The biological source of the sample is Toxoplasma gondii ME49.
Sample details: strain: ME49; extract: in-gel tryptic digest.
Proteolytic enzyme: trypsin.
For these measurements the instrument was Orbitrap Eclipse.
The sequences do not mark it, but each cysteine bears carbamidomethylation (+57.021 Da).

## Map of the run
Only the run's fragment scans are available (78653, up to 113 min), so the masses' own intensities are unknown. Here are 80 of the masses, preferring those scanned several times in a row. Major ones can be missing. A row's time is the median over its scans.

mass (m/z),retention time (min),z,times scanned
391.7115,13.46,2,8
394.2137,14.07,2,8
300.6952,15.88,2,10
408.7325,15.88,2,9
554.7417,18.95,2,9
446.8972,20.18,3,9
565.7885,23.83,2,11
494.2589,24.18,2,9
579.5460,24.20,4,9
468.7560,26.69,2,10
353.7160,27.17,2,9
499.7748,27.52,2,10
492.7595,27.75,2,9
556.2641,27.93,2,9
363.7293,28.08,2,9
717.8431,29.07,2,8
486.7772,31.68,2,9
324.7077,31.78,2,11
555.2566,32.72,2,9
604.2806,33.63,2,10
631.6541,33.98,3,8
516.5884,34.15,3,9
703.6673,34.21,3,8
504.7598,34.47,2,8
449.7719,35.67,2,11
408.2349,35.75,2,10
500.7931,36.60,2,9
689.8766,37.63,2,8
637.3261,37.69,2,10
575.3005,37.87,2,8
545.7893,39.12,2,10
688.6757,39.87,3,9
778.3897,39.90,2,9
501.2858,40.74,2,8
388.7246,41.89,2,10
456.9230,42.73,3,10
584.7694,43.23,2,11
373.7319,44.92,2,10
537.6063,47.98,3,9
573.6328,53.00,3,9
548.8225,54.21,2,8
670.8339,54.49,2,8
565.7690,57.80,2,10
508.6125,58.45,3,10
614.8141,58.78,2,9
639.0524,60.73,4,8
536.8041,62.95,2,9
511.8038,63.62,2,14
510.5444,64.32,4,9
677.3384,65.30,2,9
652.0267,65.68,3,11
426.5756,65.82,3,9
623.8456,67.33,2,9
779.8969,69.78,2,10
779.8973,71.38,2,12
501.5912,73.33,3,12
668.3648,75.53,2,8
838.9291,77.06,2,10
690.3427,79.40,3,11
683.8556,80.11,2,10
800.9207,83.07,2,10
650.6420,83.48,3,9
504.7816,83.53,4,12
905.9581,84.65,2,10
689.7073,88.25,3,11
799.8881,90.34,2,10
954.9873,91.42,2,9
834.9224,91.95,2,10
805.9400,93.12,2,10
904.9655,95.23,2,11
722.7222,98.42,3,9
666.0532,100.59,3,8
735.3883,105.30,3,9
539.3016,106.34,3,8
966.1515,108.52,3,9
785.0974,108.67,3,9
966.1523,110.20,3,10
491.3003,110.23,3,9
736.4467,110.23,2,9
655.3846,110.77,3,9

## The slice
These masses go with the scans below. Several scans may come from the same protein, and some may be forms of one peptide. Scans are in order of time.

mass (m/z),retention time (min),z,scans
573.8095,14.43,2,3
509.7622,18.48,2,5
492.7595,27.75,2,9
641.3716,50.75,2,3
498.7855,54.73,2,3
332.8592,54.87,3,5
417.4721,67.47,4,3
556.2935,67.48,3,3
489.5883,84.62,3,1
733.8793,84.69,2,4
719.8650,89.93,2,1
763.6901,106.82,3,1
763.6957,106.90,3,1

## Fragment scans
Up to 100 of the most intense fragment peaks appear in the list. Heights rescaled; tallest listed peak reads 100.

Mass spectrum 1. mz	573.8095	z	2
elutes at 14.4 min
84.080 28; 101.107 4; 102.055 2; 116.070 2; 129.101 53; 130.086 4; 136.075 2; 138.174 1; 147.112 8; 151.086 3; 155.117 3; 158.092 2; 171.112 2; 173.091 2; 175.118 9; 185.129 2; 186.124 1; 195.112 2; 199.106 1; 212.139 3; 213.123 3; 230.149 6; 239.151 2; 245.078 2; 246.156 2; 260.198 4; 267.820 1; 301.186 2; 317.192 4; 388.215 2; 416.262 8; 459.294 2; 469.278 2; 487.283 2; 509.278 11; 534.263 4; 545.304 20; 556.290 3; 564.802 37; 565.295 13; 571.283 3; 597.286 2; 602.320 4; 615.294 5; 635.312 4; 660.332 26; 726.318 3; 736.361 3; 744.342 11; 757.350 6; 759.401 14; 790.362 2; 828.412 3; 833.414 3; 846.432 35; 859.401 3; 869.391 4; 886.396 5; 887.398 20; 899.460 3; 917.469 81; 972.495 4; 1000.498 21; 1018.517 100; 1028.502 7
Ranking:
* KTASVDEVAAR | confident
Source protein: Uncharacterized protein (TGME49_309600, A0A125YR84)
Fragment annotation:
- y1, 175.118
- y2, 246.156
- y3, 317.192
- y4, 416.262
- y5, 545.304
- y6, 660.332
- y7, 759.401
- y8, 846.432
- y9, 917.469
- y10, 1018.517
- b2, 230.149
- b3, 301.186
- b4, 388.215
- b5, 487.283
- b6, 602.320
- b10, 972.495
- y1-NH3, 158.092
- y8-H2O, 828.412
- y9-H2O, 899.460
- y10-H2O, 1000.498
- b2-H2O, 212.139
- b2-NH3, 213.123
- b5-H2O, 469.278
- a1, 101.107
- a5, 459.294
- precursor-H2O²⁺, 564.802
- precursor-NH3²⁺, 565.295
- VA internal, 171.112
- TA internal, 173.091
- DE internal, 245.078
- immonium K-NH3, 84.080
- immonium E, 102.055

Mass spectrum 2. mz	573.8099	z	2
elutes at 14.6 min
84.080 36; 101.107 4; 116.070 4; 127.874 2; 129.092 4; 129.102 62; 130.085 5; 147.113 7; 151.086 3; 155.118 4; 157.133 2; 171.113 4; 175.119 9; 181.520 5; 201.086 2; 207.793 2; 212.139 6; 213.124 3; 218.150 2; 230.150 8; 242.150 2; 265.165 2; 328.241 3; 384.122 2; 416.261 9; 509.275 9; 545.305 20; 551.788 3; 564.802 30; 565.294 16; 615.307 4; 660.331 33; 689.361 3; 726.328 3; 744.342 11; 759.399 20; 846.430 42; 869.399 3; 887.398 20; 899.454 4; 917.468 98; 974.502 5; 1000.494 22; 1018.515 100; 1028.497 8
Same precursor as scan 1 and at about the same time. Shared peaks include that scan's y1, y4, y5, y6, y7, y8, y9 and y10.
Ranking:
* KTASVDEVAAR | confident
Source protein: Uncharacterized protein (TGME49_309600, A0A125YR84)
Fragment annotation:
- y1, 175.119
- y4, 416.261
- y5, 545.305
- y6, 660.331
- y7, 759.399
- y8, 846.430
- y9, 917.468
- y10, 1018.515
- b2, 230.150
- y9-H2O, 899.454
- b2-H2O, 212.139
- b2-NH3, 213.124
- a1, 101.107
- precursor-H2O²⁺, 564.802
- precursor-NH3²⁺, 565.294
- VA internal, 171.113
- VAA internal, 242.150
- immonium K-NH3, 84.080

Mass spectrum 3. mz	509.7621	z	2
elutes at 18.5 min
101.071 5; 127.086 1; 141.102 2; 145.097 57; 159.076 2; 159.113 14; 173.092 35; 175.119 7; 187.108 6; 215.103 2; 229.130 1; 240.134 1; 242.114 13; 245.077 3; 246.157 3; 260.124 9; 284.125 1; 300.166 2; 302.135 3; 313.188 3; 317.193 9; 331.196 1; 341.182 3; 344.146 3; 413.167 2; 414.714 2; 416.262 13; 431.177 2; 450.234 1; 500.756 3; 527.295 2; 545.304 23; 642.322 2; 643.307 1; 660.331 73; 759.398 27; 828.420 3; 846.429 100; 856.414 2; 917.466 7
Compared with scan 1, the neutral mass is about 128.09 Da lighter. Shared peaks include scan 1's y2, y3, y4, y5, y6, y7, y8 and y9. Moved by the same mass: that scan's b3 to 173.092 (b2 here), b4 to 260.124 (b3 here).
Ranking:
* TASVDEVAAR | confident
Source protein: Uncharacterized protein (TGME49_309600, A0A125YR84)
Fragment annotation:
- y1, 175.119
- y2, 246.157
- y3, 317.193
- y4, 416.262
- y5, 545.304
- y6, 660.331
- y7, 759.398
- y8, 846.429
- y9, 917.466
- b2, 173.092
- b3, 260.124
- y2-NH3, 229.130
- y3-NH3, 300.166
- y5-H2O, 527.295
- y6-H2O, 642.322
- y6-NH3, 643.307
- y8-H2O, 828.420
- y8-H2O²⁺, 414.714
- y9-H2O²⁺, 450.234
- b3-H2O, 242.114
- b4-H2O, 341.182
- a2, 145.097
- precursor-H2O²⁺, 500.756
- AS internal, 159.076
- SV-CO internal, 159.113
- SV internal, 187.108
- VD internal, 215.103
- DE internal, 245.077
- SVD-H2O internal, 284.125
- SVD internal, 302.135
- VDE internal, 344.146
- SVDE internal, 431.177

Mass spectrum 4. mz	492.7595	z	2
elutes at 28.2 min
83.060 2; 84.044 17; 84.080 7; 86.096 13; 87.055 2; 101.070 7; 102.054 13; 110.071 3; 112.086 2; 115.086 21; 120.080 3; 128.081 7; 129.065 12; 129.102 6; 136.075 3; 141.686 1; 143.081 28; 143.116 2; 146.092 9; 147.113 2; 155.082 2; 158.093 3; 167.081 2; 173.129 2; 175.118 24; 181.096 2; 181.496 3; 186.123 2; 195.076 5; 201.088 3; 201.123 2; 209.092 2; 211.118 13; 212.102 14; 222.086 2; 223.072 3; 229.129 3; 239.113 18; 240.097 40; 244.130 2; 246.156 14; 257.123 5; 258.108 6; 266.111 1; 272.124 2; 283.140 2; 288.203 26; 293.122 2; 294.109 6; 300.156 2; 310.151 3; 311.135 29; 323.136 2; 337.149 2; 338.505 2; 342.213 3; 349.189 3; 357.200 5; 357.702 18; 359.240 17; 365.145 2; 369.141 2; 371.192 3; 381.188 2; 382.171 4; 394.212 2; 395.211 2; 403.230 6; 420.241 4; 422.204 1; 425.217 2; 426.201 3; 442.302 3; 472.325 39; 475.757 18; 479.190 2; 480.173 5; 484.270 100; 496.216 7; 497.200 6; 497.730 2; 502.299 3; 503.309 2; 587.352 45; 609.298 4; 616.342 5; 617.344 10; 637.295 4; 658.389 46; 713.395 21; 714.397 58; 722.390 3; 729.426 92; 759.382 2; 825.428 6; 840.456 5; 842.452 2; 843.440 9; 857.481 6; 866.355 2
Ranking:
* AAEPNVDIR | confident
Source protein: Uncharacterized protein (TGME49_309600, A0A125YR84)
Fragment annotation:
- y1, 175.118
- y2, 288.203
- y3, 403.230
- y4, 502.299
- y5, 616.342
- y6, 713.395
- y6²⁺, 357.200
- b2, 143.081
- b3, 272.124
- y1-NH3, 158.093
- y5-NH3²⁺, 300.156
- a2, 115.086
- a3, 244.130
- immonium E-H2O, 84.044
- immonium L/I, 86.096
- immonium N, 87.055
- immonium E, 102.054
- immonium R-NH3, 112.086

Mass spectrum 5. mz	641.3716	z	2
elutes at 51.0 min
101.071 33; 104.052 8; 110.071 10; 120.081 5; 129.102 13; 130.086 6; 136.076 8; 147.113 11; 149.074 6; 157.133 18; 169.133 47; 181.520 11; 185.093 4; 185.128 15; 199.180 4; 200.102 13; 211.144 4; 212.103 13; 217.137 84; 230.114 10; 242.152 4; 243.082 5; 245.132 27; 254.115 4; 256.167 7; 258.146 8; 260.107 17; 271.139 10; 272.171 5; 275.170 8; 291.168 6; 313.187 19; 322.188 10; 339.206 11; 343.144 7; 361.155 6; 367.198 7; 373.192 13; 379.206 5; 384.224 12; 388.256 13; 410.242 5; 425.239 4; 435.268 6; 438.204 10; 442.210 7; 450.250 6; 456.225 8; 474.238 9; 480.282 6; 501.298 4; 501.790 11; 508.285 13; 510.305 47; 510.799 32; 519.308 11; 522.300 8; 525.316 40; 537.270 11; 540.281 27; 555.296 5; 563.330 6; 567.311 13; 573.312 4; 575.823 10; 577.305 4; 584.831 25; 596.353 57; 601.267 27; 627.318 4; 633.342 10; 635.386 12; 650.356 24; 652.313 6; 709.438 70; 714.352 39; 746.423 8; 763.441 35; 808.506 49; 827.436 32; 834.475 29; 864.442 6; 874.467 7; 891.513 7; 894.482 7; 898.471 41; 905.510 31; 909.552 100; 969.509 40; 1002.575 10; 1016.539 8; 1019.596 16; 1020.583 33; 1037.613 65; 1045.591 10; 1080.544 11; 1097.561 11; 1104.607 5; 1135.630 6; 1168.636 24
Ranking:
* IMQTVLAHLQK | confident
Source protein: Uncharacterized protein (TGME49_309600, A0A125YR84)
Fragment annotation:
- y1, 147.113
- y2, 275.170
- y3, 388.256
- y4, 525.316
- y5, 596.353
- y6, 709.438
- y7, 808.506
- y8, 909.552
- y9, 1037.613
- y9²⁺, 519.308
- y10²⁺, 584.831
- b2, 245.132
- b3, 373.192
- b4, 474.238
- b5, 573.312
- b8, 894.482
- b10, 1135.630
- y1-H2O, 129.102
- y1-NH3, 130.086
- y2-NH3, 258.146
- y4-NH3, 508.285
- y9-H2O, 1019.596
- y9-NH3, 1020.583
- y9-H2O²⁺, 510.305
- y9-NH3²⁺, 510.799
- y10-H2O²⁺, 575.823
- b4-H2O, 456.225
- b5-H2O, 555.296
- a2, 217.137
- QT-H2O internal, 212.103
- QT internal, 230.114
- LQ internal, 242.152
- MQ internal, 260.107
- LAH internal, 322.188
- MQT-H2O internal, 343.144
- MQT internal, 361.155
- HLQ internal, 379.206
- AHLQ internal, 450.250
- immonium Q, 101.071
- immonium M, 104.052
- immonium H, 110.071
Likely also present: LAQAALLYM[+15.9949]GSK, charge 2, m/z 641.35; its peaks: b2 185.128, y3 291.168, b3 313.187, b4 384.224, y4 438.204, y5 601.267, y6 714.352, y7 827.436, y8 898.471, y9 969.509, y10 1097.561

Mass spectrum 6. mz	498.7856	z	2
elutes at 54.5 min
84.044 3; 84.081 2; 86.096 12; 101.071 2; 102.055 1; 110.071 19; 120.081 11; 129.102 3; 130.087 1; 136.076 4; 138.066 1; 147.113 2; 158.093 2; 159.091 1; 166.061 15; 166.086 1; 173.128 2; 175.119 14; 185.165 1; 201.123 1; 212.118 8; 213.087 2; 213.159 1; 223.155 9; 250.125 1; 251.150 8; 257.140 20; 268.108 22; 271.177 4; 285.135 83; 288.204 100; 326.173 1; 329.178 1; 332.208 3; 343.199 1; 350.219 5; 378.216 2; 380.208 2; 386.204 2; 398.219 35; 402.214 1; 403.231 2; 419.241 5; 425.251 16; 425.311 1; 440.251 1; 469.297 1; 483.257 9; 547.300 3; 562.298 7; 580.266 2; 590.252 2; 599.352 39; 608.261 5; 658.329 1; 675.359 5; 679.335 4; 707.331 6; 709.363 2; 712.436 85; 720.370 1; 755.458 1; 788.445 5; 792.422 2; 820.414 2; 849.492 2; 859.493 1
Ranking:
* FHIVPDLR | confident
Source protein: Uncharacterized protein (TGME49_309600, A0A125YR84)
Fragment annotation:
- y1, 175.119
- y2, 288.204
- y3, 403.231
- y5, 599.352
- y6, 712.436
- y7, 849.492
- y7²⁺, 425.251
- b2, 285.135
- b3, 398.219
- b6, 709.363
- y1-NH3, 158.093
- y2-NH3, 271.177
- y3-NH3, 386.204
- y4-NH3, 483.257
- b3-H2O, 380.208
- a2, 257.140
- IV-CO internal, 185.165
- PD internal, 213.087
- IV internal, 213.159
- HI-CO internal, 223.155
- HI internal, 251.150
- PDL internal, 326.173
- HIV internal, 350.219
- immonium L/I, 86.096
- immonium H, 110.071
- immonium F, 120.081

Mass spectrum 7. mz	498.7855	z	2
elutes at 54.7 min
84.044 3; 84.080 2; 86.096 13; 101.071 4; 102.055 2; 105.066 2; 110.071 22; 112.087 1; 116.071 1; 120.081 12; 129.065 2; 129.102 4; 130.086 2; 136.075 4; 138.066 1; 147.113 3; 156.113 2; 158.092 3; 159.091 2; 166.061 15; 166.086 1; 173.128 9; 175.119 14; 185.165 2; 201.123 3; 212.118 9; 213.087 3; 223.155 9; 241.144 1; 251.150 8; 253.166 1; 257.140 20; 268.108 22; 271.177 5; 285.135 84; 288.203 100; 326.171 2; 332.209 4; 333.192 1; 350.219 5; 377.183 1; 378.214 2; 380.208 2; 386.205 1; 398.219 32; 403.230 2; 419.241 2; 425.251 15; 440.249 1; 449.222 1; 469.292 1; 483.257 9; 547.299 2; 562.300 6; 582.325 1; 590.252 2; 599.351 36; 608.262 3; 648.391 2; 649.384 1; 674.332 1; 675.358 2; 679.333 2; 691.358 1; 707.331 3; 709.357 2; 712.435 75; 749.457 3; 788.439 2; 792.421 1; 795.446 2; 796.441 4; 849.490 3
Same precursor as scan 6 and at about the same time. Shared peaks include that scan's b3, y1, y2, y3, y5, y6, y7 and y7²⁺.
Ranking:
* FHIVPDLR | confident
Source protein: Uncharacterized protein (TGME49_309600, A0A125YR84)
Fragment annotation:
- y1, 175.119
- y2, 288.203
- y3, 403.230
- y5, 599.351
- y6, 712.435
- y7, 849.490
- y7²⁺, 425.251
- b2, 285.135
- b3, 398.219
- y1-NH3, 158.092
- y2-NH3, 271.177
- y3-NH3, 386.205
- y4-NH3, 483.257
- y5-NH3, 582.325
- b3-H2O, 380.208
- b6-H2O, 691.358
- a2, 257.140
- PD internal, 213.087
- HI-CO internal, 223.155
- HI internal, 251.150
- PDL internal, 326.171
- HIV internal, 350.219
- immonium L/I, 86.096
- immonium H, 110.071
- immonium R-NH3, 112.087
- immonium F, 120.081

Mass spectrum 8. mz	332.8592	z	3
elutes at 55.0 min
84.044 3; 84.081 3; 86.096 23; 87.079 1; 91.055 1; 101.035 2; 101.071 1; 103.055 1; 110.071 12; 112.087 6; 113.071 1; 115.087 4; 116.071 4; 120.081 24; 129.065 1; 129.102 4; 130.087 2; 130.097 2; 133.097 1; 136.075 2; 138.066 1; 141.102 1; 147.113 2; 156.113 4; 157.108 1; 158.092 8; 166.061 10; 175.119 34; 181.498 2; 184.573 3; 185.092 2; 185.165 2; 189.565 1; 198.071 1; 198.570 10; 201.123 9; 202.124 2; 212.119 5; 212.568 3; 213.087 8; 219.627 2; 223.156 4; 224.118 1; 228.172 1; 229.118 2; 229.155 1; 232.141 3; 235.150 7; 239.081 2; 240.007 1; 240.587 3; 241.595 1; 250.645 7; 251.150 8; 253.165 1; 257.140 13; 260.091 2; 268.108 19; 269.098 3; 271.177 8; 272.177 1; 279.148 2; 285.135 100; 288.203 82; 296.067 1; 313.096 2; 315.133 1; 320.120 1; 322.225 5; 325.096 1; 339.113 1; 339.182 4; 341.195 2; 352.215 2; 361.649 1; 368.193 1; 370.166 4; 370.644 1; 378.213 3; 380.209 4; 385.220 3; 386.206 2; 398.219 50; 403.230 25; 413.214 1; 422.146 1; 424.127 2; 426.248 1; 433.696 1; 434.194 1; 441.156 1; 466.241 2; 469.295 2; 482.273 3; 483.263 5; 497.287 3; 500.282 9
The same neutral mass as scan 7, at another charge and at about the same time. Recurring here: scan 7's b2, b3, y1, y2 and y3.
Ranking:
* FHIVPDLR | confident
Source protein: Uncharacterized protein (TGME49_309600, A0A125YR84)
Fragment annotation:
- y1, 175.119
- y2, 288.203
- y3, 403.230
- y4, 500.282
- y4²⁺, 250.645
- b2, 285.135
- b3, 398.219
- b4, 497.287
- y1-H2O, 157.108
- y1-NH3, 158.092
- y2-NH3, 271.177
- y3-H2O, 385.220
- y3-NH3, 386.206
- y4-H2O, 482.273
- b3-H2O, 380.209
- a2, 257.140
- a4, 469.295
- PD-CO internal, 185.092
- DL-CO internal, 201.123
- PD internal, 213.087
- HI-CO internal, 223.156
- DL internal, 229.118
- HI internal, 251.150
- immonium L/I, 86.096
- immonium H, 110.071
- immonium R-NH3, 112.087
- immonium F, 120.081

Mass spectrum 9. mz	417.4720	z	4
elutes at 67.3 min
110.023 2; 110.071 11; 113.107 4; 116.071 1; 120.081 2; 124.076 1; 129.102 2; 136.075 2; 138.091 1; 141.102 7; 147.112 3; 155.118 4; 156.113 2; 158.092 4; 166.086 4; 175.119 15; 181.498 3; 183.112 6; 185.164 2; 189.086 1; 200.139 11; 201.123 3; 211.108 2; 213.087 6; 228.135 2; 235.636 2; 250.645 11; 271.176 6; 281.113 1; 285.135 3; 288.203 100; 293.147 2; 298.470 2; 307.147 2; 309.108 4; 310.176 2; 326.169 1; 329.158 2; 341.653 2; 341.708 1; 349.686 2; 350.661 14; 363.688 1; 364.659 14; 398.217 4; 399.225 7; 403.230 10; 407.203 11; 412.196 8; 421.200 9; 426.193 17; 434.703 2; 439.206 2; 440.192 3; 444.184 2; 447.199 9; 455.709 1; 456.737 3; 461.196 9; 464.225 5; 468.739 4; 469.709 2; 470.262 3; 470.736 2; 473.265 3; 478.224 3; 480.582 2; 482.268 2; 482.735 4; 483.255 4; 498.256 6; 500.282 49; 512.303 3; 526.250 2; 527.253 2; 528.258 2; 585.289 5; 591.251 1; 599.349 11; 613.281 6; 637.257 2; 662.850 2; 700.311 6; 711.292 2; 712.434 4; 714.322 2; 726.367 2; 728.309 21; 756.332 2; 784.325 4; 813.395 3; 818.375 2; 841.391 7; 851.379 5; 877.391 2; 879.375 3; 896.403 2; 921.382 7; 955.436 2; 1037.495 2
Against scan 6, this peptide measures about 670.30 Da heavier. Recurring here: that scan's y1, y2, y3, y5 and y6. Moved by the same mass: scan 6's b2 to 955.436 (b8 here).
Ranking:
* NLDDGRFHIVPDLR | confident
Source protein: Uncharacterized protein (TGME49_309600, A0A125YR84)
Fragment annotation:
- y1, 175.119
- y2, 288.203
- y3, 403.230
- y4, 500.282
- y4²⁺, 250.645
- y5, 599.349
- y6, 712.434
- y12³⁺, 480.582
- b2, 228.135
- b7, 818.375
- b8, 955.436
- b8²⁺, 478.224
- b13³⁺, 498.256
- y1-NH3, 158.092
- y2-NH3, 271.176
- y4-H2O, 482.268
- y4-NH3, 483.255
- b2-NH3, 211.108
- b8-NH3²⁺, 469.709
- b9-NH3²⁺, 526.250
- a2, 200.139
- PD internal, 213.087
- FH internal, 285.135
- PDL internal, 326.169
- DGR internal, 329.158
- FHI internal, 398.217
- DDGR internal, 444.184
- immonium H, 110.071
- immonium F, 120.081

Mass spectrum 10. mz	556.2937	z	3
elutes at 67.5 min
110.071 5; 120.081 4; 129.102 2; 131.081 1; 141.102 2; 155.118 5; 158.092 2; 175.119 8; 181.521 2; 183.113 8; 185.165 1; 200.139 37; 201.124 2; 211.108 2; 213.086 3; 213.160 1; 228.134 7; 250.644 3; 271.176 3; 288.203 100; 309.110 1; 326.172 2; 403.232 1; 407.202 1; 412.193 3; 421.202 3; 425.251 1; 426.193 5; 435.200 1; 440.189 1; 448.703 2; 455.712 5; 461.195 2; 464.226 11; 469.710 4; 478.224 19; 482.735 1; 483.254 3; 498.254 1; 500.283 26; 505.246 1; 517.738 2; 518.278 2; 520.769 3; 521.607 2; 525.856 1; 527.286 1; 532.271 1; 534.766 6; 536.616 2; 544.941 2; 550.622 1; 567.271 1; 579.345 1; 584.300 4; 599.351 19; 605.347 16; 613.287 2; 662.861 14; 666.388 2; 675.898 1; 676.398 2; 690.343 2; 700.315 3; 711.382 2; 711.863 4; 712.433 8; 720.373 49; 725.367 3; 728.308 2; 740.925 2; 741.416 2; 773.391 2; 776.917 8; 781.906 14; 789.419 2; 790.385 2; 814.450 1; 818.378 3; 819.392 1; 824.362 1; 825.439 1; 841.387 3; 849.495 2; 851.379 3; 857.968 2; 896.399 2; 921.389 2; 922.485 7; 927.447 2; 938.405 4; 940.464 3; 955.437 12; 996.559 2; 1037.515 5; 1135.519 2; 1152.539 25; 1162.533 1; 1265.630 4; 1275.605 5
Same neutral mass as scan 9, at another charge and at about the same time. The peaks in common include that scan's b8²⁺, y1, y2, y3, y4, y4²⁺, y5 and y6.
Ranking:
* NLDDGRFHIVPDLR | confident
Source protein: Uncharacterized protein (TGME49_309600, A0A125YR84)
Fragment annotation:
- y1, 175.119
- y2, 288.203
- y3, 403.232
- y4, 500.283
- y4²⁺, 250.644
- y5, 599.351
- y6, 712.433
- y7, 849.495
- y7²⁺, 425.251
- y8, 996.559
- y10²⁺, 605.347
- y11²⁺, 662.861
- y12²⁺, 720.373
- y13²⁺, 776.917
- y13³⁺, 518.278
- b2, 228.134
- b7, 818.378
- b8, 955.437
- b8²⁺, 478.224
- b9²⁺, 534.766
- b10²⁺, 584.300
- b12²⁺, 690.343
- y1-NH3, 158.092
- y2-NH3, 271.176
- y4-NH3, 483.254
- y12-NH3²⁺, 711.863
- b2-NH3, 211.108
- b8-NH3, 938.405
- b8-NH3²⁺, 469.710
- a2, 200.139
- a7, 790.385
- a8, 927.447
- precursor-NH3³⁺, 550.622
- IV-CO internal, 185.165
- PD internal, 213.086
- IV internal, 213.160
- PDL internal, 326.172
- GRFH internal, 498.254
- immonium H, 110.071
- immonium F, 120.081

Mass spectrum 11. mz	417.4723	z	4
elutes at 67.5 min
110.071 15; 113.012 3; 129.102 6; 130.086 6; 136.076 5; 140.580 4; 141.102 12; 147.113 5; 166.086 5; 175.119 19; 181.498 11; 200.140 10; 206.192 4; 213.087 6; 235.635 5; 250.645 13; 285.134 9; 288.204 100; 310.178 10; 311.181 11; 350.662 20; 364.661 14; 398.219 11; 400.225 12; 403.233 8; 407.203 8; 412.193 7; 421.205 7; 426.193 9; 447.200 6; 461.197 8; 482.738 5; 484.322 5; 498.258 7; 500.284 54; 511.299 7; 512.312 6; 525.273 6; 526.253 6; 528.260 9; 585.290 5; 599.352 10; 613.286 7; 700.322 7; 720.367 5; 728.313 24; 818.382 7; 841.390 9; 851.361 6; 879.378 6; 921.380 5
The same neutral mass as scan 10, in a different charge state and at about the same time. Shared peaks include that scan's b7, y1, y2, y3, y4, y4²⁺, y5 and y12²⁺.
Ranking:
* NLDDGRFHIVPDLR | confident
Source protein: Uncharacterized protein (TGME49_309600, A0A125YR84)
Fragment annotation:
- y1, 175.119
- y2, 288.204
- y3, 403.233
- y4, 500.284
- y4²⁺, 250.645
- y5, 599.352
- y12²⁺, 720.367
- b7, 818.382
- b13³⁺, 498.258
- b9-NH3²⁺, 526.253
- a2, 200.140
- PD internal, 213.087
- FH internal, 285.134
- FHI internal, 398.219
- immonium H, 110.071

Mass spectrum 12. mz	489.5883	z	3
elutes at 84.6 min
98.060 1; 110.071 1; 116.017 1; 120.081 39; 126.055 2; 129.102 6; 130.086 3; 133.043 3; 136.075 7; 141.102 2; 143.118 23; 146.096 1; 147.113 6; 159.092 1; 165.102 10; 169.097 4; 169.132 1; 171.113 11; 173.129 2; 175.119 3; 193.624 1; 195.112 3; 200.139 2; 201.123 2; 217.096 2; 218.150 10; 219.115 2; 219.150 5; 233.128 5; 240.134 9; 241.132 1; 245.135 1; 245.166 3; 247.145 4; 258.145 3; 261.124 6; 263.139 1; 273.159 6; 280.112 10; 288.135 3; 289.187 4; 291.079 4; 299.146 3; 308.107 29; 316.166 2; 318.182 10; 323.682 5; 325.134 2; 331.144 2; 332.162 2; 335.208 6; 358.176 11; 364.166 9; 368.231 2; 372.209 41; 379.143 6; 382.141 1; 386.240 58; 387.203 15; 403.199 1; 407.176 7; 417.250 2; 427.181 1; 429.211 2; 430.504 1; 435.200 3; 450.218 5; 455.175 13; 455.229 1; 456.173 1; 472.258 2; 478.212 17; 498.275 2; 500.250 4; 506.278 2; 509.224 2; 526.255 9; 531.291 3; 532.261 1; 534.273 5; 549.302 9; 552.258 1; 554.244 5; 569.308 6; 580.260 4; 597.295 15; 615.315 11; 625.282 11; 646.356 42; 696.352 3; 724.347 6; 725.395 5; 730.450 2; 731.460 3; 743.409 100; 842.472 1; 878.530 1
Ranking:
* AVFCFVPPYPAAK | confident
Source protein: Uncharacterized protein (TGME49_309600, A0A125YR84)
Fragment annotation:
- y1, 147.113
- y2, 218.150
- y3, 289.187
- y4, 386.240
- y4²⁺, 193.624
- y5, 549.302
- y6, 646.356
- y6²⁺, 323.682
- y7, 743.409
- y7²⁺, 372.209
- y8, 842.472
- b2, 171.113
- b3, 318.182
- b4, 478.212
- b5, 625.282
- b6, 724.347
- y1-H2O, 129.102
- y1-NH3, 130.086
- y2-H2O, 200.139
- y2-NH3, 201.123
- y4-H2O, 368.231
- a2, 143.118
- a4, 450.218
- a6, 696.352
- PA-CO internal, 141.102
- PA internal, 169.097
- PP internal, 195.112
- VF-CO internal, 219.150
- PY-CO internal, 233.128
- PAA internal, 240.134
- VF internal, 247.145
- PY internal, 261.124
- FC-CO internal, 280.112
- FC internal, 308.107
- YPA internal, 332.162
- PPY internal, 358.176
- YPAA internal, 403.199
- VFC internal, 407.176
- PYPA internal, 429.211
- FCF internal, 455.175
- PPYP internal, 455.229
- PYPAA internal, 500.250
- VFCF internal, 554.244
- immonium F, 120.081
- immonium C(cam), 133.043
- immonium Y, 136.075

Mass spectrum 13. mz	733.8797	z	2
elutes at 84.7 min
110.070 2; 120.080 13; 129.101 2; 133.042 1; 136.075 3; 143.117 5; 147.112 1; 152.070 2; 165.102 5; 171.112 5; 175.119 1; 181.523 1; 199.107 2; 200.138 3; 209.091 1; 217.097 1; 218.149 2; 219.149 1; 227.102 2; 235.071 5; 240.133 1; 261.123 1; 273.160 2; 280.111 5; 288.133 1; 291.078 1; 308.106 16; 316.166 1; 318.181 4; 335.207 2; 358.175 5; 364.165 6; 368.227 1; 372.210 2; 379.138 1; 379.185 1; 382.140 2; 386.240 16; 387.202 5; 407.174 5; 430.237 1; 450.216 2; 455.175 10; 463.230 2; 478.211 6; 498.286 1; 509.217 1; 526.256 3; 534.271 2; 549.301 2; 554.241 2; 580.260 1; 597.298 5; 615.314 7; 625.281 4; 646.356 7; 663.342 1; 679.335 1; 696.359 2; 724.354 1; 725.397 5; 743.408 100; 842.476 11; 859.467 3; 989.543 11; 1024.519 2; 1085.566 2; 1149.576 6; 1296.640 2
Same neutral mass as scan 12, at another charge and at about the same time. Recurring here: scan 12's y1, y2, y4, y5, y6, y7, y7²⁺ and y8.
Ranking:
* AVFCFVPPYPAAK | confident
Source protein: Uncharacterized protein (TGME49_309600, A0A125YR84)
Fragment annotation:
- y1, 147.112
- y2, 218.149
- y4, 386.240
- y5, 549.301
- y6, 646.356
- y7, 743.408
- y7²⁺, 372.210
- y8, 842.476
- y9, 989.543
- y10, 1149.576
- y11, 1296.640
- b2, 171.112
- b3, 318.181
- b4, 478.211
- b5, 625.281
- b6, 724.354
- y1-H2O, 129.101
- y2-H2O, 200.138
- y4-H2O, 368.227
- a2, 143.117
- a4, 450.216
- PAA internal, 240.133
- PY internal, 261.123
- FC-CO internal, 280.111
- FC internal, 308.106
- PPY internal, 358.175
- VFC internal, 407.174
- FCF internal, 455.175
- VFCF internal, 554.241
- PPYPAA internal, 597.298
- immonium F, 120.080
- immonium C(cam), 133.042
- immonium Y, 136.075

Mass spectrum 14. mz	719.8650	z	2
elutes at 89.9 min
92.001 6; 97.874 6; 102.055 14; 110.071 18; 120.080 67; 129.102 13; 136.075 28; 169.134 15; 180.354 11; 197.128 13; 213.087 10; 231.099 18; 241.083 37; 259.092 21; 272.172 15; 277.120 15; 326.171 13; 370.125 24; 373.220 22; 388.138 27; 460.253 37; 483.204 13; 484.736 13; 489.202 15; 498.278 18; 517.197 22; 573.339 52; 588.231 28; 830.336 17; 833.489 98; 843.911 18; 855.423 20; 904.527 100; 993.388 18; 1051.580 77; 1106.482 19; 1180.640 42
Ranking:
* EEEFALFLSTPR | confident
Source protein: Uncharacterized protein (TGME49_309600, A0A125YR84)
Fragment annotation:
- y2, 272.172
- y3, 373.220
- y4, 460.253
- y5, 573.339
- y7, 833.489
- y8, 904.527
- y10, 1180.640
- b2, 259.092
- b3, 388.138
- b2-H2O, 241.083
- b3-H2O, 370.125
- b4-H2O, 517.197
- b5-H2O, 588.231
- a1, 102.055
- a2, 231.099
- EF internal, 277.120
- immonium F, 120.080

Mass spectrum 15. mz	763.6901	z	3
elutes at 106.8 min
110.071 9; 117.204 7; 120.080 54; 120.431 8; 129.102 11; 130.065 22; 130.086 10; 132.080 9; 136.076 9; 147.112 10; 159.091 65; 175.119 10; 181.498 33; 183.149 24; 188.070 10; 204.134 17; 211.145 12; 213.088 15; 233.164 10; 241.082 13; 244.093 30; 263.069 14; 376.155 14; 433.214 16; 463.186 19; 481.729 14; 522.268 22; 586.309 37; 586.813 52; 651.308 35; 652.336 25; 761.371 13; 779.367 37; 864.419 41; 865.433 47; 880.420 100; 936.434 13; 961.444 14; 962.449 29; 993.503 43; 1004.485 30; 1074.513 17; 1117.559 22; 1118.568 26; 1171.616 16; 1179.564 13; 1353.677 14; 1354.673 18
Ranking:
* SSSVSIM[+15.9949]DLSSWLTQENGFGK | fairly confident
Source protein: Uncharacterized protein (TGME49_309600, A0A125YR84)
Fragment annotation:
- y1, 147.112
- y2, 204.134
- y5, 522.268
- y6, 651.308
- y7, 779.367
- y8, 880.420
- y9, 993.503
- y10, 1179.564
- b9, 936.434
- y1-H2O, 129.102
- y1-NH3, 130.086
- b3-H2O, 244.093
- M[+15.9949]D internal, 263.069
- IM[+15.9949]D internal, 376.155
- SIM[+15.9949]D internal, 463.186
- immonium F, 120.080
- immonium W, 159.091

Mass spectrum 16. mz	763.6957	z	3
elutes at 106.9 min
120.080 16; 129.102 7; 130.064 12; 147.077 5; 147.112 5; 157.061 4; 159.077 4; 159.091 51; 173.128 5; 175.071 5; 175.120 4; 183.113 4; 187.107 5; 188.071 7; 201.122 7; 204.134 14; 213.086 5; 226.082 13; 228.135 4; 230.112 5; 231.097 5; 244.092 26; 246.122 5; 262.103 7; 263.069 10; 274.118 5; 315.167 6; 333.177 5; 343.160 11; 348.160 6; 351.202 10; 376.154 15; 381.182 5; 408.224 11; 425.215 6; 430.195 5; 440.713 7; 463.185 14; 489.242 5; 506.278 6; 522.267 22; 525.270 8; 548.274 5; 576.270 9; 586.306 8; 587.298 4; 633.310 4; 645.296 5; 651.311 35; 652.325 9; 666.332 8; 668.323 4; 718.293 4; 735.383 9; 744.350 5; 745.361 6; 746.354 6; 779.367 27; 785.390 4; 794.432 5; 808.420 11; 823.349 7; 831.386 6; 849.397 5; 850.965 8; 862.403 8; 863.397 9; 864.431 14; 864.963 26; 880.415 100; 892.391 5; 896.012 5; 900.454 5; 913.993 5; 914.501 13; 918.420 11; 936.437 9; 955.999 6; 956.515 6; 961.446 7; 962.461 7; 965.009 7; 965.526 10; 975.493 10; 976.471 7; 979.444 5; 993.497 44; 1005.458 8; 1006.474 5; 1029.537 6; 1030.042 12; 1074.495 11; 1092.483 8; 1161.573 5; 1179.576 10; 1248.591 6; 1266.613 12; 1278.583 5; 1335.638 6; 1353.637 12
Same precursor as scan 15 and at about the same time. Recurring here: that scan's y1, y2, y5, y6, y7, y8, y9 and y10.
Ranking:
* SSSVSIM[+15.9949]DLSSWLTQENGFGK | confident
Source protein: Uncharacterized protein (TGME49_309600, A0A125YR84)
Fragment annotation:
- y1, 147.112
- y2, 204.134
- y3, 351.202
- y4, 408.224
- y5, 522.267
- y6, 651.311
- y7, 779.367
- y8, 880.415
- y8²⁺, 440.713
- y9, 993.497
- y10, 1179.576
- y11, 1266.613
- y12, 1353.637
- b2, 175.071
- b3, 262.103
- b8, 823.349
- b9, 936.437
- y1-H2O, 129.102
- y2-NH3, 187.107
- y7-H2O²⁺, 381.182
- y8-H2O, 862.403
- y8-NH3, 863.397
- y9-H2O, 975.493
- y9-NH3, 976.471
- y10-H2O, 1161.573
- y11-H2O, 1248.591
- y12-H2O, 1335.638
- y12-H2O²⁺, 668.323
- b2-H2O, 157.061
- b3-H2O, 244.092
- b4-H2O, 343.160
- b5-H2O, 430.195
- b9-H2O, 918.420
- b10-H2O, 1005.458
- b11-H2O, 1092.483
- a2, 147.077
- SI-CO internal, 173.128
- SI-H2O internal, 183.113
- SI internal, 201.122
- TQ internal, 230.112
- SW-CO internal, 246.122
- M[+15.9949]D internal, 263.069
- SW internal, 274.118
- SIM[+15.9949] internal, 348.160
- IM[+15.9949]D internal, 376.154
- SIM[+15.9949]D internal, 463.185
- immonium F, 120.080
- immonium W, 159.091

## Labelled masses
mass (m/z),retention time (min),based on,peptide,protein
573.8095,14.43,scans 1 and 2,KTASVDEVAAR,Uncharacterized protein (A0A125YR84)
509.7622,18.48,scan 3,TASVDEVAAR,Uncharacterized protein (A0A125YR84)
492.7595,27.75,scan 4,AAEPNVDIR,Uncharacterized protein (A0A125YR84)
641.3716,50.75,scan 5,IMQTVLAHLQK,Uncharacterized protein (A0A125YR84)
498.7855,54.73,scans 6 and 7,FHIVPDLR,Uncharacterized protein (A0A125YR84)
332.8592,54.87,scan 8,FHIVPDLR,Uncharacterized protein (A0A125YR84)
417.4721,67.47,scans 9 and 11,NLDDGRFHIVPDLR,Uncharacterized protein (A0A125YR84)
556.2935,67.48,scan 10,NLDDGRFHIVPDLR,Uncharacterized protein (A0A125YR84)
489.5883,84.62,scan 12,AVFCFVPPYPAAK,Uncharacterized protein (A0A125YR84)
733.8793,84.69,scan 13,AVFCFVPPYPAAK,Uncharacterized protein (A0A125YR84)
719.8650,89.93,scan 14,EEEFALFLSTPR,Uncharacterized protein (A0A125YR84)
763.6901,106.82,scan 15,SSSVSIM[+15.9949]DLSSWLTQENGFGK,Uncharacterized protein (A0A125YR84)
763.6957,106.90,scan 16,SSSVSIM[+15.9949]DLSSWLTQENGFGK,Uncharacterized protein (A0A125YR84)

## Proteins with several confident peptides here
- Scans 1, 2, 3, 4, 5, 6, 7, 8, 9, 10, 11, 12, 13, 14, 15 and 16: 9 peptides of Uncharacterized protein (TGME49_309600, A0A125YR84). These scans cover residues 499-510, 529-560 and 567-613 of its 960 residues.